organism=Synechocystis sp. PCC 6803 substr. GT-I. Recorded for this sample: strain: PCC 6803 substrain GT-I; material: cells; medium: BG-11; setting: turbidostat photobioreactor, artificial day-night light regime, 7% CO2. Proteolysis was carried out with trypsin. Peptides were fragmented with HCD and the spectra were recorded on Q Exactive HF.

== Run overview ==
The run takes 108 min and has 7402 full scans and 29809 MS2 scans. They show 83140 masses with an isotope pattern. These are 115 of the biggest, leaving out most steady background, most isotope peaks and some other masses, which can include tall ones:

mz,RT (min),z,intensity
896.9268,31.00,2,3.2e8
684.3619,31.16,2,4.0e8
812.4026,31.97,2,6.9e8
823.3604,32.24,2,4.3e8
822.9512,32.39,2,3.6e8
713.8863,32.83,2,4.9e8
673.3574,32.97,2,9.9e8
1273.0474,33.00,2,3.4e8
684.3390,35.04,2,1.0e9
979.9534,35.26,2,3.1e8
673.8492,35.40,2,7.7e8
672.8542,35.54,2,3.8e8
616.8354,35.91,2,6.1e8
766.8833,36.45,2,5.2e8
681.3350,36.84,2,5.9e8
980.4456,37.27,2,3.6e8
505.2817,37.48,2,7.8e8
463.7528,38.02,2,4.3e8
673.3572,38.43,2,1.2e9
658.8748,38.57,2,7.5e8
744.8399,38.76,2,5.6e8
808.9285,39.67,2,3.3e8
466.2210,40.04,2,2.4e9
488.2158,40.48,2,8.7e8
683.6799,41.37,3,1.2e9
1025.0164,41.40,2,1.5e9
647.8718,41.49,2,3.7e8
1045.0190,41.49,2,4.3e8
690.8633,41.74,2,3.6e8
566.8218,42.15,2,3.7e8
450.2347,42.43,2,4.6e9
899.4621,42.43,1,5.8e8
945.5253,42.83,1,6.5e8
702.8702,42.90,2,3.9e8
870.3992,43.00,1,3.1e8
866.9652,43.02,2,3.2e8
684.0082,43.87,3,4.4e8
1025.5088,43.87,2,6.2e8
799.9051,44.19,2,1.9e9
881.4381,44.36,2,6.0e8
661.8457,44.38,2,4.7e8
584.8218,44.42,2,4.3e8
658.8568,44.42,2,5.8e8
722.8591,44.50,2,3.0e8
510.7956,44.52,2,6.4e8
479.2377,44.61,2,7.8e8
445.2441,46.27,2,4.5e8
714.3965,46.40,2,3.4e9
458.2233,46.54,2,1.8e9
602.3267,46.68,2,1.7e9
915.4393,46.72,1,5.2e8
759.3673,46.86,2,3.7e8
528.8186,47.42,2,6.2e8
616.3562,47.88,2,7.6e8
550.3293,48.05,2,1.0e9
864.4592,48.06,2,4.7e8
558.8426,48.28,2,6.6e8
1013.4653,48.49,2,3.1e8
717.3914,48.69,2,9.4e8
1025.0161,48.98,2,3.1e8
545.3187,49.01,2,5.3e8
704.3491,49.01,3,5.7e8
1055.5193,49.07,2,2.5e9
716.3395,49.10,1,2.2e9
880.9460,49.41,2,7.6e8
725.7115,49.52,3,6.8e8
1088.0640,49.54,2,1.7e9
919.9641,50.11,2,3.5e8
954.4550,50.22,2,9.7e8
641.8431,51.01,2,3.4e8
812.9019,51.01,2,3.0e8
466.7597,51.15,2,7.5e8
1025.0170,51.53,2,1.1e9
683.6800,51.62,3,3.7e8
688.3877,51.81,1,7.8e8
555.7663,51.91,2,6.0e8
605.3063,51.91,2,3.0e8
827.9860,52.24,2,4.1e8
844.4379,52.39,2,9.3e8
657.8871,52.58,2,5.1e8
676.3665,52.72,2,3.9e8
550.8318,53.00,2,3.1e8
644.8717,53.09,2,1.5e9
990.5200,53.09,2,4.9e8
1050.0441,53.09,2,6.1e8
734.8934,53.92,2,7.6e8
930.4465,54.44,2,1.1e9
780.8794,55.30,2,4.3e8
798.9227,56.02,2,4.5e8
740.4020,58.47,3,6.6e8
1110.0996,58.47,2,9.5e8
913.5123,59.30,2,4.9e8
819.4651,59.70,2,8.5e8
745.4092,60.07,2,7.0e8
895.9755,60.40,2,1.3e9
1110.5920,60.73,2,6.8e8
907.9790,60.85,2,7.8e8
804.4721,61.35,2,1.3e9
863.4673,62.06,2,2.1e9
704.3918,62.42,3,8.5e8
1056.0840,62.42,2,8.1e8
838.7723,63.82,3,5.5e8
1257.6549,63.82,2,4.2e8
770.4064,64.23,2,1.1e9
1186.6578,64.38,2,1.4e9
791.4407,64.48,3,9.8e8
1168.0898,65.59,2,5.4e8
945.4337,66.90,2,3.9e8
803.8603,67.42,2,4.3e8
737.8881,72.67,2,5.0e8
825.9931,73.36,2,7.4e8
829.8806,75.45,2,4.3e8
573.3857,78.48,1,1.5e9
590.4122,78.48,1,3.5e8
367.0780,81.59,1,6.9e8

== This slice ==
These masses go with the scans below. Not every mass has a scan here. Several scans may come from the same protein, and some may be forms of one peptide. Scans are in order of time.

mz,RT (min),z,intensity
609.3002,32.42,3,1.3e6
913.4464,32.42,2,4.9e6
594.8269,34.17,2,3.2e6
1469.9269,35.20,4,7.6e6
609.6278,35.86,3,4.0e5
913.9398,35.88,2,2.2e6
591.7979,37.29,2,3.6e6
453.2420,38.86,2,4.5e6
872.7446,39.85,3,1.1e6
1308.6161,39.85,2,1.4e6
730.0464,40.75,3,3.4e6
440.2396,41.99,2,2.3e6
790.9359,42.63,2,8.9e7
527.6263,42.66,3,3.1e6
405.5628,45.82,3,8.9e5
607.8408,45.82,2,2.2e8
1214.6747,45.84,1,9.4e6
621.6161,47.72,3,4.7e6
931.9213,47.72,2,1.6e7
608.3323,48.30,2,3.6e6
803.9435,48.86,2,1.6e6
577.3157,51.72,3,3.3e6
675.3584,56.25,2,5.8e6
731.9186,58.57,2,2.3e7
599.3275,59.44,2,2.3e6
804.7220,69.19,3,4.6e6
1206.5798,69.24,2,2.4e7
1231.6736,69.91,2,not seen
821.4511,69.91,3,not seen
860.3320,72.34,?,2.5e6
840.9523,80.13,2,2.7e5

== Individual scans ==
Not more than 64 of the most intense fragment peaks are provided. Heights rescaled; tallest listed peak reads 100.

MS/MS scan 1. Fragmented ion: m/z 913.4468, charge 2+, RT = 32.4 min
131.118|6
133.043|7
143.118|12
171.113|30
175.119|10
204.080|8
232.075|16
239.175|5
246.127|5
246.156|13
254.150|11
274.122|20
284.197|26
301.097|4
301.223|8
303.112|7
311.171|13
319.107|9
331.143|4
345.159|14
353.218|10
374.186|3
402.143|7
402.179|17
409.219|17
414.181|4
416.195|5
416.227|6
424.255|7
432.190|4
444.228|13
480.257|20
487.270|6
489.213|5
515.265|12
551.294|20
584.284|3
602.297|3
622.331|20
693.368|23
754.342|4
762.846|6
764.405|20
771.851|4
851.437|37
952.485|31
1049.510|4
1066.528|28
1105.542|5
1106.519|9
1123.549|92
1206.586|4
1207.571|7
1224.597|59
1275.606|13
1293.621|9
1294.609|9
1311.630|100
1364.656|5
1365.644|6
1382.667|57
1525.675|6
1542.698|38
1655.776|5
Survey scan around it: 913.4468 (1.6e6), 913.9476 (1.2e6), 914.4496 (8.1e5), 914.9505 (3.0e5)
Peak labels:
  175.119 y1 +R
  246.156 y2 +A
  409.219 y3 +Y
  480.257 y4 +A
  551.294 y5 +A
  622.331 y6 +A
  693.368 y7 +A
  764.405 y8 +A
  851.437 y9 +S
  952.485 y10 +T
  1066.528 y11 +N
  1123.549 y12 +G
  1224.597 y13 +T
  1311.630 y14 +S
  1382.667 y15 +A
  1542.698 y16 +C[Carbamidomethyl]
  771.851 y16^2
  1655.776 y17 +I
  171.113 b2 +AV
  284.197 b3 +I
  444.228 b4 +C[Carbamidomethyl]
  515.265 b5 +A
  602.297 b6 +S
  1275.606 b14
  1049.510 y11-NH3
  1105.542 y12-H2O
  1106.519 y12-NH3
  1206.586 y13-H2O
  1207.571 y13-NH3
  1293.621 y14-H2O
  1294.609 y14-NH3
  1364.656 y15-H2O
  1365.644 y15-NH3
  1525.675 y16-NH3
  762.846 y16-H2O^2
  584.284 b6-H2O
  143.118 a2
  487.270 a5
  204.080 internal-C[Carbamidomethyl]A-CO
  232.075 internal-C[Carbamidomethyl]A
  246.127 internal-IC[Carbamidomethyl]-CO
  274.122 internal-IC[Carbamidomethyl]
  301.097 internal-C[Carbamidomethyl]AS-H2O
  319.107 internal-C[Carbamidomethyl]AS
  345.159 internal-IC[Carbamidomethyl]A
  432.190 internal-IC[Carbamidomethyl]AS
  133.043 immonium C(cam)
Shortlist: {"AVIC[Carbamidomethyl]ASTGNTSAAAAAYAR": 0.99}

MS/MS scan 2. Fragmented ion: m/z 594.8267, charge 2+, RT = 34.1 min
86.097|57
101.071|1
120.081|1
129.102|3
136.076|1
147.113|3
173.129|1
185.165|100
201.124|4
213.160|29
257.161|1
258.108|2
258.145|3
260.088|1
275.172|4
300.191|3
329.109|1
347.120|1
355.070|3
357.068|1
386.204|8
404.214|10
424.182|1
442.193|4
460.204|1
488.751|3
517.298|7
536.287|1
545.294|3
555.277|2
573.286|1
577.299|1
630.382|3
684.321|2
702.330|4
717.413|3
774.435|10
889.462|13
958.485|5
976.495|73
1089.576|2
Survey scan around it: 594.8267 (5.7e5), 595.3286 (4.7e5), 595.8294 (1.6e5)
Peak labels:
  147.113 y1 +K
  275.172 y2 +Q
  404.214 y3 +E
  517.298 y4 +I
  630.382 y5 +L
  717.413 y6 +S
  774.435 y7 +G
  889.462 y8 +N[Deamidated]
  976.495 y9 +S
  488.751 y9^2
  1089.576 y10 +I
  545.294 y10^2
  213.160 b2 +VI
  300.191 b3 +S
  129.102 y1-H2O
  257.161 y2-H2O
  258.145 y2-NH3
  386.204 y3-H2O
  958.485 y9-H2O
  536.287 y10-H2O^2
  185.165 a2
  173.129 internal-IS-CO
  201.124 internal-IS
  258.108 internal-EQ
  260.088 internal-SN[Deamidated]G
  347.120 internal-SN[Deamidated]GS
  86.097 immonium L/I
  101.071 immonium Q
Shortlist: {"VISN[Deamidated]GSLIEQK": 0.99}

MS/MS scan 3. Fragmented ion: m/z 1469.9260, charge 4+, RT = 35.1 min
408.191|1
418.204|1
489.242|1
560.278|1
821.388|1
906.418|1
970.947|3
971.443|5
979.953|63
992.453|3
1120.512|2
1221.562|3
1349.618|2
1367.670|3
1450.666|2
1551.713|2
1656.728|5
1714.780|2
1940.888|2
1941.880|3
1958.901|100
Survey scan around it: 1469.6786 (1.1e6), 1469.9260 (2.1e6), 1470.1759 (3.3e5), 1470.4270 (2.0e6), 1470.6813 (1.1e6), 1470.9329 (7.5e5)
Peak labels: none
Shortlist: unassigned

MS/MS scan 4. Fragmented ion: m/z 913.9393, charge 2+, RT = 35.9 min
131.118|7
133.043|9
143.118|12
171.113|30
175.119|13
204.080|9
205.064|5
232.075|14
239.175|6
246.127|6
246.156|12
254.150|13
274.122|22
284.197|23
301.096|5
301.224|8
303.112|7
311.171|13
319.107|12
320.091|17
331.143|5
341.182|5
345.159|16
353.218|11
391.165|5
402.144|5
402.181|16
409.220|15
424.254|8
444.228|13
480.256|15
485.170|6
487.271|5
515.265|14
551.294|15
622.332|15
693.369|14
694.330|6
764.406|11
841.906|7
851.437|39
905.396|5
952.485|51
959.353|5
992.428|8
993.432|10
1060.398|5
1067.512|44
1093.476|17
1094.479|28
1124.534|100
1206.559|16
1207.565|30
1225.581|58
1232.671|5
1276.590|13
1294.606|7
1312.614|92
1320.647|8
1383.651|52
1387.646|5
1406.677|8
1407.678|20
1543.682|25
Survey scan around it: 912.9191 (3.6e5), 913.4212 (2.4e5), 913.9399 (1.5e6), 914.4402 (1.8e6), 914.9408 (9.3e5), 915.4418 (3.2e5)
Compared with scan 1, the neutral mass is about 0.98 Da heavier. Shared peaks include that scan's y3, y4, y5, y6, y7, y8, y9 and y10. Moved by the same mass: that scan's b14 to 1276.590, y11 to 1067.512, y12 to 1124.534, y13 to 1225.581, y14 to 1312.614.
Peak labels:
  175.119 y1 +R
  246.156 y2 +A
  409.220 y3 +Y
  480.256 y4 +A
  551.294 y5 +A
  622.332 y6 +A
  693.369 y7 +A
  764.406 y8 +A
  851.437 y9 +S
  952.485 y10 +T
  1067.512 y11 +N[Deamidated]
  1124.534 y12 +G
  1225.581 y13 +T
  1312.614 y14 +S
  1383.651 y15 +A
  1543.682 y16 +C[Carbamidomethyl]
  171.113 b2 +AV
  284.197 b3 +I
  444.228 b4 +C[Carbamidomethyl]
  515.265 b5 +A
  1276.590 b14
  1207.565 y13-H2O
  1294.606 y14-H2O
  143.118 a2
  487.271 a5
  204.080 internal-C[Carbamidomethyl]A-CO
  232.075 internal-C[Carbamidomethyl]A
  246.127 internal-IC[Carbamidomethyl]-CO
  274.122 internal-IC[Carbamidomethyl]
  301.096 internal-C[Carbamidomethyl]AS-H2O
  319.107 internal-C[Carbamidomethyl]AS
  345.159 internal-IC[Carbamidomethyl]A
  133.043 immonium C(cam)
Shortlist: {"AVIC[Carbamidomethyl]ASTGN[Deamidated]TSAAAAAYAR": 0.99}

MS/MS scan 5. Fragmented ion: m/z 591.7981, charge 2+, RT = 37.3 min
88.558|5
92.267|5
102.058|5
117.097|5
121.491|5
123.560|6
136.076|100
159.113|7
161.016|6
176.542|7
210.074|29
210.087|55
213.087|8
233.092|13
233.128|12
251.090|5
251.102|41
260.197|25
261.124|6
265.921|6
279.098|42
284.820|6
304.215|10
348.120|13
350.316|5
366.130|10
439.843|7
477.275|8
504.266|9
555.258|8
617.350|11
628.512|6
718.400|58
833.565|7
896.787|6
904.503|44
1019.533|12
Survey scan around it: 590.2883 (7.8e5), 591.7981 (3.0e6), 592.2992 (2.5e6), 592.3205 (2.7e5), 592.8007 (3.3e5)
Peak labels:
  260.197 y2 +IK
  504.266 y4 +ED
  617.350 y5 +I
  718.400 y6 +T
  904.503 y8 +SV
  1019.533 y9 +D
  279.098 b2 +YD
  366.130 b3 +S
  348.120 b3-H2O
  251.102 a2
  136.076 immonium Y
Shortlist: {"YDSVTIEDIK": 0.99}

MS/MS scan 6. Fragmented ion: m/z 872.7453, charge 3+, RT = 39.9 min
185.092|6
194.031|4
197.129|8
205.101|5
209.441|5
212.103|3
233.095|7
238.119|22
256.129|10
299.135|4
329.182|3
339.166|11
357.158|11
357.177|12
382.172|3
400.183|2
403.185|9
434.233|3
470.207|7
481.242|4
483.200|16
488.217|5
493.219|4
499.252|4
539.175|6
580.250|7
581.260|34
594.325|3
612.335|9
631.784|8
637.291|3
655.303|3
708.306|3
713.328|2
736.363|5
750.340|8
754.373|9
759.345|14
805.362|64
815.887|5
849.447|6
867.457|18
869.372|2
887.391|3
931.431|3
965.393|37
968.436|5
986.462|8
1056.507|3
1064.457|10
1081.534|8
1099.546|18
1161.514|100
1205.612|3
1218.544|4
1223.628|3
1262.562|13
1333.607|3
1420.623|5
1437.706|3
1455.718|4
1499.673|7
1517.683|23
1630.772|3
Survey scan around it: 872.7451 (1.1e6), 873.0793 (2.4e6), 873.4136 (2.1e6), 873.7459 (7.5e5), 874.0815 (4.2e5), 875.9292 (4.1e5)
Peak labels:
  493.219 y4
  580.250 y5 +S
  708.306 y6 +Q
  805.362 y7 +P
  403.185 y7^2
  965.393 y8 +C[Carbamidomethyl]
  483.200 y8^2
  1064.457 y9 +V
  1161.514 y10 +P
  581.260 y10^2
  1262.562 y11 +T
  631.784 y11^2
  1333.607 y12 +A
  1420.623 y13 +S
  1517.683 y14 +P
  759.345 y14^2
  1630.772 y15 +L
  815.887 y15^2
  233.095 b2 +MT
  488.217 b5 +PSA
  887.391 b9
  986.462 b10 +V
  1099.546 b11 +L
  1455.718 b15
  1499.673 y14-H2O
  750.340 y14-H2O^2
  470.207 b5-H2O
  1081.534 b11-H2O
  1437.706 b15-H2O
  205.101 a2
  185.092 internal-PS
  197.129 internal-PV
  212.103 internal-PN
  238.119 internal-PSA-H2O
  256.129 internal-PSA
  299.135 internal-PNS
  357.158 internal-PVC[Carbamidomethyl]
  357.177 internal-TPSA
  400.183 internal-PNST
  499.252 internal-PNSTV
  612.335 internal-PNSTVL
Shortlist: {"MTPSAPNSTVLPSATPVC[Carbamidomethyl]PQSSAC[Carbamidomethyl]R": 0.99}

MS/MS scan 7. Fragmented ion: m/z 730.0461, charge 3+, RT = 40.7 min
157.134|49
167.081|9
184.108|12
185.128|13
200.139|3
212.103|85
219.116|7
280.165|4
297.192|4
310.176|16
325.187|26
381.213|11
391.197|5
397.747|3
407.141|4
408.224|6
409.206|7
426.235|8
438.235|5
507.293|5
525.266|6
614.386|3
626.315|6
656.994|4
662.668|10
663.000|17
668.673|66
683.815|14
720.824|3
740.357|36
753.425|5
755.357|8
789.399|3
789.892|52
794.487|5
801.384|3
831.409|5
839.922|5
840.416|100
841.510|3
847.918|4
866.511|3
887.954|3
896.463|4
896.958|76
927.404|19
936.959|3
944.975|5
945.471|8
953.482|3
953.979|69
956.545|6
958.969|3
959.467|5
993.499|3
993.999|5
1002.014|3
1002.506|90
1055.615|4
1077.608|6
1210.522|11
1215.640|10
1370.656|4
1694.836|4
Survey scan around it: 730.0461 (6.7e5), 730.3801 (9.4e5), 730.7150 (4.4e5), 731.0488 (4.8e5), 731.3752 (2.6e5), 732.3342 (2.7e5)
Peak labels:
  310.176 y2 +YK
  381.213 y3 +A
  438.235 y4 +G
  525.266 y5 +S
  626.315 y6 +T
  755.357 y7 +E
  927.404 y9 +GN[Deamidated]
  1210.522 y12 +PAD
  683.815 y13^2 +R
  740.357 y14^2 +I
  789.892 y15^2 +V
  840.416 y16^2 +T
  896.958 y17^2 +L
  953.979 y18^2 +N
  1002.506 y19^2 +P
  668.673 y19^3
  185.128 b2 +AI
  831.409 y16-H2O^2
  887.954 y17-H2O^2
  944.975 y18-H2O^2
  945.471 y18-NH3^2
  993.499 y19-H2O^2
  993.999 y19-NH3^2
  157.134 a2
  184.108 internal-PN-CO
  212.103 internal-PN
  325.187 internal-IPN
  426.235 internal-PNLT
Shortlist: {"AIPNLTVIRPADGN[Deamidated]ETSGAYK": 0.98}

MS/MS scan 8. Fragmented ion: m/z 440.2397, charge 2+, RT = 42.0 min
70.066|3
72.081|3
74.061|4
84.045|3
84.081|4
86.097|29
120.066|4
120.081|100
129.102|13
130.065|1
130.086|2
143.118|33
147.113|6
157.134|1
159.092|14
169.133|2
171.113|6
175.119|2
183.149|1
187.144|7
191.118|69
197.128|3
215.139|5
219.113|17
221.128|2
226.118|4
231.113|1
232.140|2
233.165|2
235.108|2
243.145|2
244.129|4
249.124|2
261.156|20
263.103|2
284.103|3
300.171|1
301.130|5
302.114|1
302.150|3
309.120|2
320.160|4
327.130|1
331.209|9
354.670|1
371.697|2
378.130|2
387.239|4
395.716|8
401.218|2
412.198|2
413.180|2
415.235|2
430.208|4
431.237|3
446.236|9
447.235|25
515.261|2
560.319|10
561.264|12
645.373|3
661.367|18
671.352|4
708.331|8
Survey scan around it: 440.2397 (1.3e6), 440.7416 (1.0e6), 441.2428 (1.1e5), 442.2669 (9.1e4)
Peak labels:
  147.113 y1 +K
  261.156 y2 +N
  447.235 y3 +W
  560.319 y4 +L
  661.367 y5 +T
  219.113 b2 +AF
  320.160 b3 +T
  129.102 y1-H2O
  130.086 y1-NH3
  243.145 y2-H2O
  244.129 y2-NH3
  430.208 y3-NH3
  395.716 y6-H2O^2
  302.150 b3-H2O
  415.235 b4-H2O
  191.118 a2
  431.237 precursor-H2O^2
  187.144 internal-TL-CO
  197.128 internal-TL-H2O
  215.139 internal-TL
  221.128 internal-FT-CO
  231.113 internal-FT-H2O
  249.124 internal-FT
  300.171 internal-LW
  301.130 internal-WN
  401.218 internal-TLW
  515.261 internal-TLWN
  74.061 immonium T
  84.081 immonium K-NH3
  86.097 immonium L/I
  120.081 immonium F
  159.092 immonium W
Shortlist: {"AFTLWNK": 0.99}

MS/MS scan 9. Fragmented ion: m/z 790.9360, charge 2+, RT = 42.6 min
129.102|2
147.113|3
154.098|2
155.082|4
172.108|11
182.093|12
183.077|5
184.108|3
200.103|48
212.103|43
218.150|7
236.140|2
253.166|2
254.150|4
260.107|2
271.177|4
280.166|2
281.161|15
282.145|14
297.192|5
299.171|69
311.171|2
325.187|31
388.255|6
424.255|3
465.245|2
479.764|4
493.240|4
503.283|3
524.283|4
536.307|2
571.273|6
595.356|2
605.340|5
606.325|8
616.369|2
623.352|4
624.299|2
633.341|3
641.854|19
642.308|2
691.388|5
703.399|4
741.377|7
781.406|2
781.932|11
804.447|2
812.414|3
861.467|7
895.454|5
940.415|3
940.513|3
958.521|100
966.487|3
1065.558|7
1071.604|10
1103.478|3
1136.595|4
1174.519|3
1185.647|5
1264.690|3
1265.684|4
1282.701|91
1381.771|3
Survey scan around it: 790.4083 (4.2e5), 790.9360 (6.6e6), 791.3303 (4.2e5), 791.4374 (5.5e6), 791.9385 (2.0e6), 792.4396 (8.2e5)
Peak labels:
  147.113 y1 +K
  218.150 y2 +A
  388.255 y4 +AV
  503.283 y5 +D
  616.369 y6 +I
  703.399 y7 +S
  804.447 y8 +T
  861.467 y9 +G
  958.521 y10 +P
  479.764 y10^2
  1071.604 y11 +L
  536.307 y11^2
  1185.647 y12 +N
  1282.701 y13 +P
  641.854 y13^2
  1381.771 y14 +V
  691.388 y14^2
  200.103 b2 +QA
  299.171 b3 +V
  623.352 b6 +PNL
  129.102 y1-H2O
  940.513 y10-H2O
  1264.690 y13-H2O
  1265.684 y13-NH3
  633.341 y13-NH3^2
  182.093 b2-H2O
  183.077 b2-NH3
  281.161 b3-H2O
  282.145 b3-NH3
  493.240 b5-NH3
  605.340 b6-H2O
  606.325 b6-NH3
  172.108 a2
  271.177 a3
  595.356 a6
  781.932 precursor-H2O^2
  155.082 internal-PG
  184.108 internal-PN-CO
  212.103 internal-PN
  311.171 internal-VPN
  325.187 internal-PNL
  424.255 internal-VPNL
  571.273 internal-PGTSID
Shortlist: {"QAVPNLPGTSIDAVAK": 0.99}

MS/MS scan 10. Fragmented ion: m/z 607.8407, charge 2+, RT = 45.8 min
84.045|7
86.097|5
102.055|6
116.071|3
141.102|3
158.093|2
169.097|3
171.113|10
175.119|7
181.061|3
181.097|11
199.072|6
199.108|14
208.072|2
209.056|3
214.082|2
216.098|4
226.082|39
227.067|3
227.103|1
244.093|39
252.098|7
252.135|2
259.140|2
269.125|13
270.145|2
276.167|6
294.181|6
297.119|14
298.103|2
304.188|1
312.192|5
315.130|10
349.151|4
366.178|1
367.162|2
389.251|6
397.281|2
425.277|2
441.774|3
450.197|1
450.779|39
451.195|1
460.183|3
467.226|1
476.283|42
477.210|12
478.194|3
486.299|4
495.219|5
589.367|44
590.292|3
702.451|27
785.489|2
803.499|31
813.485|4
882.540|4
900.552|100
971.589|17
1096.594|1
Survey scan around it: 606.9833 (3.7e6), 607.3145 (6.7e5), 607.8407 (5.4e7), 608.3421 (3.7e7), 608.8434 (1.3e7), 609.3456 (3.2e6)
Peak labels:
  175.119 y1 +R
  276.167 y2 +T
  389.251 y3 +L
  476.283 y4 +S
  589.367 y5 +L
  702.451 y6 +L
  803.499 y7 +T
  900.552 y8 +P
  450.779 y8^2
  971.589 y9 +A
  486.299 y9^2
  244.093 b2 +EN
  315.130 b3 +A
  158.093 y1-NH3
  259.140 y2-NH3
  785.489 y7-H2O
  882.540 y8-H2O
  441.774 y8-H2O^2
  226.082 b2-H2O
  227.067 b2-NH3
  297.119 b3-H2O
  298.103 b3-NH3
  495.219 b5-H2O
  102.055 a1
  216.098 a2
  141.102 internal-AP-CO
  169.097 internal-AP
  171.113 internal-PT-CO
  181.097 internal-PT-H2O
  199.108 internal-PT
  252.135 internal-APT-H2O
  270.145 internal-APT
  294.181 internal-PTL-H2O
  312.192 internal-PTL
  425.277 internal-PTLL
  84.045 immonium E-H2O
  86.097 immonium L/I
Shortlist: {"ENAPTLLSLTR": 0.99}

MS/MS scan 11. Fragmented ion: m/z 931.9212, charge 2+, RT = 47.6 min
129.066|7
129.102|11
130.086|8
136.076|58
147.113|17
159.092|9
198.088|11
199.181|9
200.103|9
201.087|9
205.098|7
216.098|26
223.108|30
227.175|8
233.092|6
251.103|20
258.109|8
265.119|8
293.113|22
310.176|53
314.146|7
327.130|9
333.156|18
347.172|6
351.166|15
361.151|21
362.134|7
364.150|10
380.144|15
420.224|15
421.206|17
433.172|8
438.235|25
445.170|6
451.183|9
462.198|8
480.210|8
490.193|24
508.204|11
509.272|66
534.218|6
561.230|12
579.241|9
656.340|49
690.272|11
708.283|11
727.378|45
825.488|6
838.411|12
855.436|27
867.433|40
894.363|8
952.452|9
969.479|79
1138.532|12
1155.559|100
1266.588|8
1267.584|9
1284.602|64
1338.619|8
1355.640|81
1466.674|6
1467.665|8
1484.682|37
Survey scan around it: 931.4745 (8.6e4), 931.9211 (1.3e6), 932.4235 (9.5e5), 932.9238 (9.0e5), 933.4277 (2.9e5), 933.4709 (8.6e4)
Peak labels:
  147.113 y1 +K
  310.176 y2 +Y
  438.235 y3 +Q
  509.272 y4 +A
  656.340 y5 +F
  727.378 y6 +A
  855.436 y7 +Q
  969.479 y8 +N
  1155.559 y9 +W
  1284.602 y10 +E
  1355.640 y11 +A
  1484.682 y12 +E
  129.066 b2 +GA
  216.098 b3 +S
  508.204 b5 +YE
  579.241 b6 +A
  708.283 b7 +E
  894.363 b8 +W
  129.102 y1-H2O
  130.086 y1-NH3
  420.224 y3-H2O
  421.206 y3-NH3
  838.411 y7-NH3
  952.452 y8-NH3
  1138.532 y9-NH3
  1266.588 y10-H2O
  1267.584 y10-NH3
  1338.619 y11-NH3
  1466.674 y12-H2O
  1467.665 y12-NH3
  198.088 b3-H2O
  361.151 b4-H2O
  490.193 b5-H2O
  561.230 b6-H2O
  690.272 b7-H2O
  480.210 a5
  200.103 internal-QA
  201.087 internal-EA
  223.108 internal-SY-CO
  233.092 internal-SY-H2O
  251.103 internal-SY
  265.119 internal-YE-CO
  293.113 internal-YE
  314.146 internal-NQA
  347.172 internal-QAF
  362.134 internal-SYE-H2O
  364.150 internal-YEA
  380.144 internal-SYE
  451.183 internal-ASYE
  136.076 immonium Y
  159.092 immonium W
Shortlist: {"GASYEAEWNQAFAQYK": 0.99}

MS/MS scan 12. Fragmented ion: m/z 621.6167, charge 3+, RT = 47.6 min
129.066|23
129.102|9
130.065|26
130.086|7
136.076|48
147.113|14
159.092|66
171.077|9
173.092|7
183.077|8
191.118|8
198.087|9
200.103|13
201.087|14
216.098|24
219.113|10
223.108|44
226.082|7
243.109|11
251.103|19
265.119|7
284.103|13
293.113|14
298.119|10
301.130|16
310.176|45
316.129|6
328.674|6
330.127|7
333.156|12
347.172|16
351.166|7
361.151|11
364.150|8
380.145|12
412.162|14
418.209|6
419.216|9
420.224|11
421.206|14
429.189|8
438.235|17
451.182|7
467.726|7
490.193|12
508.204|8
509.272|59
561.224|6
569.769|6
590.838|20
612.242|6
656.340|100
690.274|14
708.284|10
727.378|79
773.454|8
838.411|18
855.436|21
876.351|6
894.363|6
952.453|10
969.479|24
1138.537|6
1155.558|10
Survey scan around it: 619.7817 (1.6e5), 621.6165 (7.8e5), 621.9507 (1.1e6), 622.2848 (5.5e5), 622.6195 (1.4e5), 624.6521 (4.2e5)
The same neutral mass as scan 11, at another charge and at about the same time. The peaks in common include that scan's y2, y3, y4, y5, y6, y7, y8 and y9.
Peak labels:
  147.113 y1 +K
  310.176 y2 +Y
  438.235 y3 +Q
  509.272 y4 +A
  656.340 y5 +F
  328.674 y5^2
  727.378 y6 +A
  855.436 y7 +Q
  969.479 y8 +N
  1155.558 y9 +W
  129.066 b2 +GA
  216.098 b3 +S
  508.204 b5 +YE
  708.284 b7 +AE
  894.363 b8 +W
  129.102 y1-H2O
  130.086 y1-NH3
  420.224 y3-H2O
  421.206 y3-NH3
  838.411 y7-NH3
  952.453 y8-NH3
  1138.537 y9-NH3
  569.769 y9-NH3^2
  198.087 b3-H2O
  361.151 b4-H2O
  490.193 b5-H2O
  690.274 b7-H2O
  876.351 b8-H2O
  173.092 internal-EA-CO
  183.077 internal-EA-H2O
  191.118 internal-AF-CO
  200.103 internal-QA
  201.087 internal-EA
  219.113 internal-AF
  223.108 internal-SY-CO
  243.109 internal-NQ
  251.103 internal-SY
  265.119 internal-YE-CO
  293.113 internal-YE
  298.119 internal-EW-H2O
  301.130 internal-WN
  316.129 internal-EW
  330.127 internal-EAE
  347.172 internal-QAF
  364.150 internal-YEA
  380.145 internal-SYE
  418.209 internal-QAFA
  429.189 internal-WNQ
  451.182 internal-ASYE
  136.076 immonium Y
  159.092 immonium W
Shortlist: {"GASYEAEWNQAFAQYK": 0.99}

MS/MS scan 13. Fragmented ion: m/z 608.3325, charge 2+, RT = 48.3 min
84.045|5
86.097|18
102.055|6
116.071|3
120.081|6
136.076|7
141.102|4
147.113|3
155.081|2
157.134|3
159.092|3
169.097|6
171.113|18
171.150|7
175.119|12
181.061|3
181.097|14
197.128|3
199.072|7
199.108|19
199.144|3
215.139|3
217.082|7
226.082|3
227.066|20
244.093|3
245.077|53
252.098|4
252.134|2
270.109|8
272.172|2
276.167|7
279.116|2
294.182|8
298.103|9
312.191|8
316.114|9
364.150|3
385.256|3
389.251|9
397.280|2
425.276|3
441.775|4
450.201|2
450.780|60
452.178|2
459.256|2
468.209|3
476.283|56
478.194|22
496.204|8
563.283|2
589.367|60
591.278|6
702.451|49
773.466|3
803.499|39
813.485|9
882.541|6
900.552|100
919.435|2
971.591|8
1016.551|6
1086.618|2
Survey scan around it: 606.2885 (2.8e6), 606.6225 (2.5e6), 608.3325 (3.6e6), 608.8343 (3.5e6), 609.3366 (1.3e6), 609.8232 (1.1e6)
Compared with scan 10, this peptide measures about 0.98 Da heavier. Recurring here: scan 10's y3, y4, y5, y6, y7, y8, y8^2 and y9. Shifted by that mass: scan 10's b2 to 245.077, b3 to 316.114.
Peak labels:
  175.119 y1 +R
  276.167 y2 +T
  389.251 y3 +L
  476.283 y4 +S
  589.367 y5 +L
  702.451 y6 +L
  803.499 y7 +T
  900.552 y8 +P
  450.780 y8^2
  971.591 y9 +A
  1086.618 y10 +N[Deamidated]
  245.077 b2 +EN[Deamidated]
  316.114 b3 +A
  459.256 y4-NH3
  882.541 y8-H2O
  441.775 y8-H2O^2
  227.066 b2-H2O
  298.103 b3-H2O
  496.204 b5-H2O
  102.055 a1
  217.082 a2
  141.102 internal-AP-CO
  169.097 internal-AP
  171.113 internal-PT-CO
  181.097 internal-PT-H2O
  197.128 internal-TL-H2O
  199.108 internal-PT
  215.139 internal-TL
  294.182 internal-PTL-H2O
  312.191 internal-PTL
  425.276 internal-PTLL
  84.045 immonium E-H2O
  86.097 immonium L/I
Shortlist: {"EN[Deamidated]APTLLSLTR": 0.99}

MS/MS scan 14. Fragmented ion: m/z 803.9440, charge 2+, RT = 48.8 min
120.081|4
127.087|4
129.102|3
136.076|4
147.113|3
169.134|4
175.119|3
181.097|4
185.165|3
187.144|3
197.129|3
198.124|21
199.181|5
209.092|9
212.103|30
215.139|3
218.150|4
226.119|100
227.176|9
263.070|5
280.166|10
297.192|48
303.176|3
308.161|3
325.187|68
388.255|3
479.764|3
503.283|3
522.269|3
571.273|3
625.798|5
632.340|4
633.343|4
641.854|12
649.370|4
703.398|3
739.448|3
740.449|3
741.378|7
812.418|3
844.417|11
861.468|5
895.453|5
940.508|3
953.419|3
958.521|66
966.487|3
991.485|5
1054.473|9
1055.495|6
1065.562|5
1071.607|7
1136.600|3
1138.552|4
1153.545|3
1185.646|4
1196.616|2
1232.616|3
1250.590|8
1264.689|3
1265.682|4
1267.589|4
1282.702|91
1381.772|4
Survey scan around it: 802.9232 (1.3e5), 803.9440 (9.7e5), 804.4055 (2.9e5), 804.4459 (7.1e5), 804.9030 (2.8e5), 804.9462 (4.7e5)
Relative to scan 9, the neutral mass is about 26.02 Da heavier. Shared peaks include scan 9's y9, y10, y10^2, y11, y12, y13, y13^2 and y14. Moved by the same mass: that scan's b2 to 226.119, b3 to 325.187, b6 to 649.370.
Peak labels:
  147.113 y1 +K
  218.150 y2 +A
  388.255 y4 +AV
  503.283 y5 +D
  703.398 y7 +SI
  861.468 y9 +GT
  958.521 y10 +P
  479.764 y10^2
  1071.607 y11 +L
  1185.646 y12 +N
  1282.702 y13 +P
  641.854 y13^2
  1381.772 y14 +V
  226.119 b2 +[Delta:H(2)C(2)]-QA
  325.187 b3 +V
  649.370 b6 +PNL
  129.102 y1-H2O
  940.508 y10-H2O
  1264.689 y13-H2O
  1265.682 y13-NH3
  633.343 y13-NH3^2
  209.092 b2-NH3
  308.161 b3-NH3
  632.340 b6-NH3
  127.087 a1
  198.124 a2
  297.192 a3
  169.134 internal-VP-CO
  197.129 internal-VP
  212.103 internal-PN
  571.273 internal-PGTSID
Shortlist: {"[Delta:H(2)C(2)]-QAVPNLPGTSIDAVAK": 0.90}

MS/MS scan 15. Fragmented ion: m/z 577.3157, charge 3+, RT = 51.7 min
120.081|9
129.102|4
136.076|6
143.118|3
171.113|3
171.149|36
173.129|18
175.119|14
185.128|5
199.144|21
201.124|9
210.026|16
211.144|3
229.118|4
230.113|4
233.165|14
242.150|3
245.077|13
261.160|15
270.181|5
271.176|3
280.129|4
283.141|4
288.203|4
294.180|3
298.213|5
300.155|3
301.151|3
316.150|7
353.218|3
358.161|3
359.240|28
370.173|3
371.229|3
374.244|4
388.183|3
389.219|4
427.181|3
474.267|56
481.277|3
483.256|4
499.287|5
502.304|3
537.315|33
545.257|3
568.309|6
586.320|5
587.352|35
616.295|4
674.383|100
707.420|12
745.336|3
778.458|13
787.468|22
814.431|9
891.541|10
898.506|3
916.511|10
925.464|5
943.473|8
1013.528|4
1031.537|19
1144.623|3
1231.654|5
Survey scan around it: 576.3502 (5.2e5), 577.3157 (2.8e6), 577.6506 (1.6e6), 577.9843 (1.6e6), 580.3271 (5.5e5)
Peak labels:
  175.119 y1 +R
  288.203 y2 +I
  359.240 y3 +A
  474.267 y4 +N[Deamidated]
  587.352 y5 +I
  294.180 y5^2
  674.383 y6 +S
  787.468 y7 +L
  916.511 y8 +E
  1031.537 y9 +D
  1144.623 y10 +L
  1231.654 y11 +S
  199.144 b2 +VV
  270.181 b3 +A
  371.229 b4 +T
  499.287 b5 +Q
  586.320 b6 +S
  814.431 b8 +LD
  943.473 b9 +E
  271.176 y2-NH3
  898.506 y8-H2O
  1013.528 y9-H2O
  353.218 b4-H2O
  481.277 b5-H2O
  568.309 b6-H2O
  925.464 b9-H2O
  171.149 a2
  143.118 internal-VA-CO
  171.113 internal-VA
  173.129 internal-SL-CO
  185.128 internal-AI
  201.124 internal-SL
  229.118 internal-LD
  230.113 internal-TQ
  245.077 internal-DE
  283.141 internal-ATQ-H2O
  300.155 internal-IN[Deamidated]A
  301.151 internal-ATQ
  316.150 internal-SLD
  358.161 internal-LDE
  388.183 internal-ATQS
Shortlist: {"VVATQSLDELSIN[Deamidated]AIR": 0.99}

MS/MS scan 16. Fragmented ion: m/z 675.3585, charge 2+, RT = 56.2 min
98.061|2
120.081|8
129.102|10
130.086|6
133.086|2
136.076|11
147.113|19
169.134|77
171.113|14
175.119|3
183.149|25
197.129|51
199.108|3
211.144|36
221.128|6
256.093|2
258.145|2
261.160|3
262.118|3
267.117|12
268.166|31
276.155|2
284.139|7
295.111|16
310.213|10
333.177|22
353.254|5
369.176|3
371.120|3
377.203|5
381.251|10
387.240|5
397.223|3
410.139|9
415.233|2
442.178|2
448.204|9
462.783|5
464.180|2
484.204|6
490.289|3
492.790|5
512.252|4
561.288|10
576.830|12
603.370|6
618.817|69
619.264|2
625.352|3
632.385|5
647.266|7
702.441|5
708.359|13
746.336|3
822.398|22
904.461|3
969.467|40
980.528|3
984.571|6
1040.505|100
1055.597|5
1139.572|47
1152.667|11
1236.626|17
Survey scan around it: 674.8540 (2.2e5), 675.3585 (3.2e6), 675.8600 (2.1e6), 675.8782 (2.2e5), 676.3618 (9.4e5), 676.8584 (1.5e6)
Peak labels:
  147.113 y1 +K
  276.155 y2 +E
  333.177 y3 +G
  448.204 y4 +D
  561.288 y5 +L
  708.359 y6 +F
  822.398 y7 +N
  969.467 y8 +F
  1040.505 y9 +A
  1139.572 y10 +V
  1236.626 y11 +P
  618.817 y11^2
  211.144 b2 +IP
  310.213 b3 +V
  381.251 b4 +A
  129.102 y1-H2O
  130.086 y1-NH3
  258.145 y2-H2O
  183.149 a2
  353.254 a4
  169.134 internal-PV-CO
  171.113 internal-VA
  197.129 internal-PV
  261.160 internal-FL
  262.118 internal-FN
  268.166 internal-PVA
  415.233 internal-PVAF
  120.081 immonium F
Shortlist: {"IPVAFNFLDGEK": 0.99}

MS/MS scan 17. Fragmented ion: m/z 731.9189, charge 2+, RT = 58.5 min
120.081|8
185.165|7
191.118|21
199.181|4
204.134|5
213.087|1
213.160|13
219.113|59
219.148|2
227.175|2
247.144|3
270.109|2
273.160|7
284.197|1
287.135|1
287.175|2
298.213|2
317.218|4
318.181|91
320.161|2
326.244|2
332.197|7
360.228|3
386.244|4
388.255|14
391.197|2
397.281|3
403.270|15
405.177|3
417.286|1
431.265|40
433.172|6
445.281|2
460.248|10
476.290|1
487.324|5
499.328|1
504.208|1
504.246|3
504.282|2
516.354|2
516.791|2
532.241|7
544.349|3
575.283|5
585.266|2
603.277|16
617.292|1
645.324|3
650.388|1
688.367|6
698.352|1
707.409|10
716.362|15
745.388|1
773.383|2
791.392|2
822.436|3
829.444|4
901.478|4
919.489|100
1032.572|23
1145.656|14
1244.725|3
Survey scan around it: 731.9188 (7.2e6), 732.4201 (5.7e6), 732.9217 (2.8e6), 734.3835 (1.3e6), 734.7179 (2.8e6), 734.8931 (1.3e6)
Peak labels:
  204.134 y2 +GK
  317.218 y3 +L
  388.255 y4 +A
  487.324 y5 +V
  650.388 y6 +Y
  707.409 y7 +G
  822.436 y8 +D
  919.489 y9 +P
  460.248 y9^2
  1032.572 y10 +I
  516.791 y10^2
  1145.656 y11 +I
  1244.725 y12 +V
  219.113 b2 +AF
  318.181 b3 +V
  431.265 b4 +I
  544.349 b5 +I
  901.478 y9-H2O
  191.118 a2
  403.270 a4
  516.354 a5
  185.165 internal-VI-CO
  199.181 internal-II-CO
  213.087 internal-PD
  213.160 internal-VI
  219.148 internal-FV-CO
  227.175 internal-II
  247.144 internal-FV
  270.109 internal-PDG
  284.197 internal-VAL
  320.161 internal-GYV
  326.244 internal-VII
  360.228 internal-FVI
  391.197 internal-GYVA
  433.172 internal-PDGY
  532.241 internal-PDGYV
  603.277 internal-PDGYVA
  120.081 immonium F
Shortlist: {"AFVIIPDGYVALGK": 0.99}

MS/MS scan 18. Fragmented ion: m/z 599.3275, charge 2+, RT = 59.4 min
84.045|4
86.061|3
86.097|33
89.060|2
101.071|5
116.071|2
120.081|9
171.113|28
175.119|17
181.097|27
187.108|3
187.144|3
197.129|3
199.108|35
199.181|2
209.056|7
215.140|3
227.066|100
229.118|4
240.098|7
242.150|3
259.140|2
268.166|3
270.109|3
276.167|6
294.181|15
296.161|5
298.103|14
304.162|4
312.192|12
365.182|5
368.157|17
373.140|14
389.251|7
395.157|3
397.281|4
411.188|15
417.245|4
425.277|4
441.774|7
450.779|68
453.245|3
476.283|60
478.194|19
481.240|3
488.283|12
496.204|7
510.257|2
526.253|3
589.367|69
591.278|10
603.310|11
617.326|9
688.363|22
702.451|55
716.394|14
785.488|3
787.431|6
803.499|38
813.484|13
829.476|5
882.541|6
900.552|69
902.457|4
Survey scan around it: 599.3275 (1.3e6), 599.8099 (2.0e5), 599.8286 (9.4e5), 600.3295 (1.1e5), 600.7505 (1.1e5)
Compared with scan 10, this peptide measures about 17.03 Da lighter. Shared peaks include that scan's y2, y3, y4, y5, y6, y7, y8 and y8^2. Moved by the same mass: that scan's b2 to 227.066, b3 to 298.103.
Peak labels:
  175.119 y1 +R
  276.167 y2 +T
  389.251 y3 +L
  476.283 y4 +S
  589.367 y5 +L
  702.451 y6 +L
  803.499 y7 +T
  900.552 y8 +P
  450.779 y8^2
  227.066 b2 +EN[Ammonia-loss]
  298.103 b3 +A
  395.157 b4 +P
  496.204 b5 +T
  259.140 y2-NH3
  785.488 y7-H2O
  882.541 y8-H2O
  441.774 y8-H2O^2
  209.056 b2-H2O
  478.194 b5-H2O
  591.278 b6-H2O
  270.109 a3
  171.113 internal-PT-CO
  181.097 internal-PT-H2O
  187.144 internal-TL-CO
  197.129 internal-TL-H2O
  199.108 internal-PT
  215.140 internal-TL
  294.181 internal-PTL-H2O
  312.192 internal-PTL
  425.277 internal-PTLL
  84.045 immonium E-H2O
  86.097 immonium L/I
Shortlist: {"EN[Ammonia-loss]APTLLSLTR": 0.75}

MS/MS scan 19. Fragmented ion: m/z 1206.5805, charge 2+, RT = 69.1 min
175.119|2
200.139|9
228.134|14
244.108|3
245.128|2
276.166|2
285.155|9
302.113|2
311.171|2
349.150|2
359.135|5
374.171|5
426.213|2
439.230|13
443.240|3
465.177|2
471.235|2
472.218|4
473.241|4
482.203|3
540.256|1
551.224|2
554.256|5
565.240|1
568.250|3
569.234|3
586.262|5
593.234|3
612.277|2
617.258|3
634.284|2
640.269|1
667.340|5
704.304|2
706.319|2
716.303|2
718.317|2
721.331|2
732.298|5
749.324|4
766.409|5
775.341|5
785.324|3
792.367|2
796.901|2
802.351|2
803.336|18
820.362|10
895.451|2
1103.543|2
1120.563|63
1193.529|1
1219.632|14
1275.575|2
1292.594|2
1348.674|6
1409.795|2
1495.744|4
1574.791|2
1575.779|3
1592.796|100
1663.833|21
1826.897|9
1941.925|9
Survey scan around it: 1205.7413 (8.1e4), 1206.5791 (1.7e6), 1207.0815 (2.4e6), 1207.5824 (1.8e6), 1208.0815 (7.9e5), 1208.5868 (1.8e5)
Peak labels:
  175.119 y1 +R
  276.166 y2 +T
  439.230 y3 +Y
  554.256 y4 +D
  667.340 y5 +L
  766.409 y6 +V
  895.451 y7 +E
  1120.563 y9 +PQ
  1219.632 y10 +V
  1348.674 y11 +E
  1495.744 y12 +F
  1592.796 y13 +P
  796.901 y13^2
  1663.833 y14 +A
  1826.897 y15 +Y
  1941.925 y16 +D
  228.134 b2 +NL
  285.155 b3 +G
  471.235 b4 +W
  586.262 b5 +D
  749.324 b6 +Y
  820.362 b7 +A
  1193.529 b10 +PFE
  1292.594 b11 +V
  1103.543 y9-NH3
  1574.791 y13-H2O
  1575.779 y13-NH3
  568.250 b5-H2O
  569.234 b5-NH3
  732.298 b6-NH3
  802.351 b7-H2O
  803.336 b7-NH3
  1275.575 b11-NH3
  200.139 a2
  443.240 a4
  721.331 a6
  792.367 a7
  244.108 internal-GW
  245.128 internal-PF
  302.113 internal-WD
  359.135 internal-GWD
  374.171 internal-PFE
  465.177 internal-WDY
  472.218 internal-LGWD
  473.241 internal-PFEV
Shortlist: {"NLGWDYAPFEVPQEVLDYTR": 0.99}

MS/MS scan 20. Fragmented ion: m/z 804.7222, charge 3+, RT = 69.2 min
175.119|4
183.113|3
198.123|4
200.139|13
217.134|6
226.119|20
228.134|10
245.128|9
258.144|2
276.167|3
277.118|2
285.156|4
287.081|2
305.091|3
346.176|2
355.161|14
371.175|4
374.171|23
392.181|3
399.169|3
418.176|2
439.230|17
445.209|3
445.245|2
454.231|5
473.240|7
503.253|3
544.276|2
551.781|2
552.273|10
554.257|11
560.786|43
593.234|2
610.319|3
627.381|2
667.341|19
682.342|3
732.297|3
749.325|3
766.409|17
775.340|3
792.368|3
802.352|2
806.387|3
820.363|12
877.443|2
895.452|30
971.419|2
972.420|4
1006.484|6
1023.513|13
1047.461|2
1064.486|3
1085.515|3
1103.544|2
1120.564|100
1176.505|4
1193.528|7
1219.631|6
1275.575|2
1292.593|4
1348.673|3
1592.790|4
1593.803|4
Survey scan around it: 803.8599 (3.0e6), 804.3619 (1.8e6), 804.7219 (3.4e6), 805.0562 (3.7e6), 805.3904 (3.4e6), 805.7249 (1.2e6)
The same neutral mass as scan 19, at another charge and at about the same time. Recurring here: scan 19's y4, y5, y6, y7, y9, y10, y11 and y13.
Peak labels:
  175.119 y1 +R
  276.167 y2 +T
  439.230 y3 +Y
  554.257 y4 +D
  667.341 y5 +L
  766.409 y6 +V
  895.452 y7 +E
  1023.513 y8 +Q
  1120.564 y9 +P
  560.786 y9^2
  1219.631 y10 +V
  610.319 y10^2
  1348.673 y11 +E
  1592.790 y13 +PF
  228.134 b2 +NL
  285.156 b3 +G
  749.325 b6 +WDY
  820.363 b7 +A
  1064.486 b9 +PF
  1193.528 b10 +E
  1292.593 b11 +V
  877.443 y7-H2O
  1006.484 y8-NH3
  503.253 y8-H2O^2
  1103.544 y9-NH3
  551.781 y9-H2O^2
  552.273 y9-NH3^2
  732.297 b6-NH3
  802.352 b7-H2O
  1047.461 b9-NH3
  1176.505 b10-NH3
  1275.575 b11-NH3
  200.139 a2
  792.368 a7
  198.123 internal-PQ-CO
  217.134 internal-PF-CO
  226.119 internal-PQ
  245.128 internal-PF
  277.118 internal-FE
  355.161 internal-PQE
  374.171 internal-PFE
  392.181 internal-LDY
  445.209 internal-APFE
  454.231 internal-EVPQ
  473.240 internal-PFEV
  682.342 internal-PQEVLD
  1593.803 y13+i
Shortlist: {"NLGWDYAPFEVPQEVLDYTR": 0.99}

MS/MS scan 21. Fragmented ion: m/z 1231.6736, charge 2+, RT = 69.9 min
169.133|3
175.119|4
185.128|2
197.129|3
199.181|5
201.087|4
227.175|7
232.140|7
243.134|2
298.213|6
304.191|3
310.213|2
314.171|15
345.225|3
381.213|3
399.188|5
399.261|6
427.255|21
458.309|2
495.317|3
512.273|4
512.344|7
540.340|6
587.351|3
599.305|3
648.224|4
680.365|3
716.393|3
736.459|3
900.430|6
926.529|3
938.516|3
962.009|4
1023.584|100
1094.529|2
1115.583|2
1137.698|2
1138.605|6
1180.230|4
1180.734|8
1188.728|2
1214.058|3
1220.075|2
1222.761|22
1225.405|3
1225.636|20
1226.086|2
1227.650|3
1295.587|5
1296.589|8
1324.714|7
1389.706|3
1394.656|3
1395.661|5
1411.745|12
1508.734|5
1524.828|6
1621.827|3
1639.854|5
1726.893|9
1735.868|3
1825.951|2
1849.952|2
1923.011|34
Peak labels:
  175.119 y1 +R
  232.140 y2 +G
  345.225 y3 +I
  458.309 y4 +I
  587.351 y5 +E
  716.393 y6 +E
  926.529 y8 +PI
  1023.584 y9 +P
  1138.605 y10 +D
  1225.636 y11 +S
  1411.745 y13 +SV
  1524.828 y14 +L
  1639.854 y15 +D
  1726.893 y16 +S
  1825.951 y17 +V
  1923.011 y18 +P
  962.009 y18^2
  227.175 b2 +LL
  298.213 b3 +A
  427.255 b4 +E
  540.340 b5 +L
  736.459 b7 +PV
  938.516 b9 +SD
  199.181 a2
  399.261 a4
  512.344 a5
  169.133 internal-PV-CO
  185.128 internal-LA
  197.129 internal-PV
  201.087 internal-AE
  243.134 internal-EL
  310.213 internal-LPV
  314.171 internal-LAE
  399.188 internal-PVSD
  512.273 internal-PVSDL
  599.305 internal-PVSDLS
Shortlist: {"LLAELPVSDLSVSDPPIEEIIGR": 0.99}

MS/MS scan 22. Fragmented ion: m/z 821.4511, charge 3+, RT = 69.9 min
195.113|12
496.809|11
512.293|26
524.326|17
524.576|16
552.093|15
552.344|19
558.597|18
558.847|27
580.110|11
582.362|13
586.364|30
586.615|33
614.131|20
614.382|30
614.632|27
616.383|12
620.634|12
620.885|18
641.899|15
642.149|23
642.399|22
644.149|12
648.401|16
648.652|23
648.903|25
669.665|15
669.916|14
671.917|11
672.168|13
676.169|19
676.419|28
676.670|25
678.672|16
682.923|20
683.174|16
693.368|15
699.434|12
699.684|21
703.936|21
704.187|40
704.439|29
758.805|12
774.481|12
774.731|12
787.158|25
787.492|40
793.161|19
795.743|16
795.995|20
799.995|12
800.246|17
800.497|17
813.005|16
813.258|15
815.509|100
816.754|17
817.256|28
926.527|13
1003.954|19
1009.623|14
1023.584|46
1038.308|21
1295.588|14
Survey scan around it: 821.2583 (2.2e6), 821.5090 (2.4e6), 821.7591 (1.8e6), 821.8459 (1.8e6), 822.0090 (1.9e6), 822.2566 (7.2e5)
Peak labels:
  926.527 y8
  1023.584 y9 +P
  512.293 y9^2
Shortlist: {"LLAELPVSDLSVSDPPIEEIIGR": 0.60}

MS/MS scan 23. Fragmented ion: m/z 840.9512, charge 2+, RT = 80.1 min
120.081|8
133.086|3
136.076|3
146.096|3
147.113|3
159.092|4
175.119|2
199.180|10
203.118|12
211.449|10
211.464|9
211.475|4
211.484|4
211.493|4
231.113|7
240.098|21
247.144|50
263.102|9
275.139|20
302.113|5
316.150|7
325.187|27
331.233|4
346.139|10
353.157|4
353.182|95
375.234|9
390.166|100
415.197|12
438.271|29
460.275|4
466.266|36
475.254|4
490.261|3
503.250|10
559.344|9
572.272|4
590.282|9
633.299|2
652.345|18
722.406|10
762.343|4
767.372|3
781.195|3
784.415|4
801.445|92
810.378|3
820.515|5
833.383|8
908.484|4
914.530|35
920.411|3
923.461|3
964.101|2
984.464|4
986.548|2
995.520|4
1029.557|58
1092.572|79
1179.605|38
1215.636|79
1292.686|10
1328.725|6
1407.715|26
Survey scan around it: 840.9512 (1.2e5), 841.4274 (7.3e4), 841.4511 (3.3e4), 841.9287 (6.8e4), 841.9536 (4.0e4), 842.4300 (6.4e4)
Peak labels:
  175.119 y1 +R
  375.234 y3 +SL
  490.261 y4 +D
  801.445 y7 +PTL
  914.530 y8 +L
  1029.557 y9 +D
  1215.636 y10 +W
  1328.725 y11 +I
  240.098 b2 +[Gln->pyro-Glu]-QQ
  353.182 b3 +L
  466.266 b4 +I
  652.345 b5 +W
  767.372 b6 +D
  784.415 y7-NH3
  325.187 a3
  438.271 a4
  302.113 internal-WD
  316.150 internal-LDS
  415.197 internal-IWD
  159.092 immonium W
Shortlist: {"[Gln->pyro-Glu]-QQLIWDLPTLDSLR": 0.99}

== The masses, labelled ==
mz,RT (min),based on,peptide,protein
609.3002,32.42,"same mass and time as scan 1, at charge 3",AVIC[Carbamidomethyl]ASTGNTSAAAAAYAR,thrC
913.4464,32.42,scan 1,AVIC[Carbamidomethyl]ASTGNTSAAAAAYAR,thrC
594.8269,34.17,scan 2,VISN[Deamidated]GSLIEQK,ape2
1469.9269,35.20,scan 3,no label,-
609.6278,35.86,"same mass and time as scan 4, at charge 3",AVIC[Carbamidomethyl]ASTGN[Deamidated]TSAAAAAYAR,thrC
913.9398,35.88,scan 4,AVIC[Carbamidomethyl]ASTGN[Deamidated]TSAAAAAYAR,thrC
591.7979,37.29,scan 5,YDSVTIEDIK,tktA
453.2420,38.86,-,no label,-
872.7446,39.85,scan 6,MTPSAPNSTVLPSATPVC[Carbamidomethyl]PQSSAC[Carbamidomethyl]R,thrC
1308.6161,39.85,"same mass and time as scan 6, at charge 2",MTPSAPNSTVLPSATPVC[Carbamidomethyl]PQSSAC[Carbamidomethyl]R,thrC
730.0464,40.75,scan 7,AIPNLTVIRPADGN[Deamidated]ETSGAYK,tktA
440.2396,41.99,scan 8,AFTLWNK,tktA
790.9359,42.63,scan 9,QAVPNLPGTSIDAVAK,tktA
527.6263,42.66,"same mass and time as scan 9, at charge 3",QAVPNLPGTSIDAVAK,tktA
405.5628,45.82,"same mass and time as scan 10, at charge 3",ENAPTLLSLTR,tktA
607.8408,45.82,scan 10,ENAPTLLSLTR,tktA
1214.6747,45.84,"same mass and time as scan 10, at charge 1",ENAPTLLSLTR,tktA
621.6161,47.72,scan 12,GASYEAEWNQAFAQYK,tktA
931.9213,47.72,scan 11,GASYEAEWNQAFAQYK,tktA
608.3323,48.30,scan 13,EN[Deamidated]APTLLSLTR,tktA
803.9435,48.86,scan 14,[Delta:H(2)C(2)]-QAVPNLPGTSIDAVAK,tktA
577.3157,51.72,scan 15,VVATQSLDELSIN[Deamidated]AIR,tktA
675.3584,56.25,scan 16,IPVAFNFLDGEK,ape2
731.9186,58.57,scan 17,AFVIIPDGYVALGK,thrC
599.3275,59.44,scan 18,EN[Ammonia-loss]APTLLSLTR (uncertain),"tktA, if the peptide is right"
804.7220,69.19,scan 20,NLGWDYAPFEVPQEVLDYTR,tktA
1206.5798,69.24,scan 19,NLGWDYAPFEVPQEVLDYTR,tktA
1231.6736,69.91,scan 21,LLAELPVSDLSVSDPPIEEIIGR,ABC transporter (P73329)
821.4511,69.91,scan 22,LLAELPVSDLSVSDPPIEEIIGR (uncertain),"ABC transporter (P73329), if the peptide is right"
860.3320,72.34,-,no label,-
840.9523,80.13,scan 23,[Gln->pyro-Glu]-QQLIWDLPTLDSLR,ABC transporter (P73329)

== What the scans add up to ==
- Scans 1, 4, 6 and 17: 3 peptides of Threonine synthase (thrC, P74193). These scans cover residues 9-33, 111-129 and 135-148 of its 382 residues.
- Scans 2 and 16: 2 peptides of Aminopeptidase N (ape2, P74527). These scans cover residues 176-186 and 496-507 of its 869 residues.
- Scans 5, 7, 8, 9, 10, 11, 12, 13, 14, 15, 19 and 20: 8 peptides of Transketolase (tktA, P73282). These scans cover residues 2-17, 42-48, 85-94, 283-302, 308-323, 490-510 and 518-544 of its 670 residues. Scan 18 may belong here too.
- Scans 21 and 23: 2 peptides of ABC transporter (slr1901, P73329). These scans cover residues 103-116 and 293-315 of its 326 residues. Scan 22 may belong here too.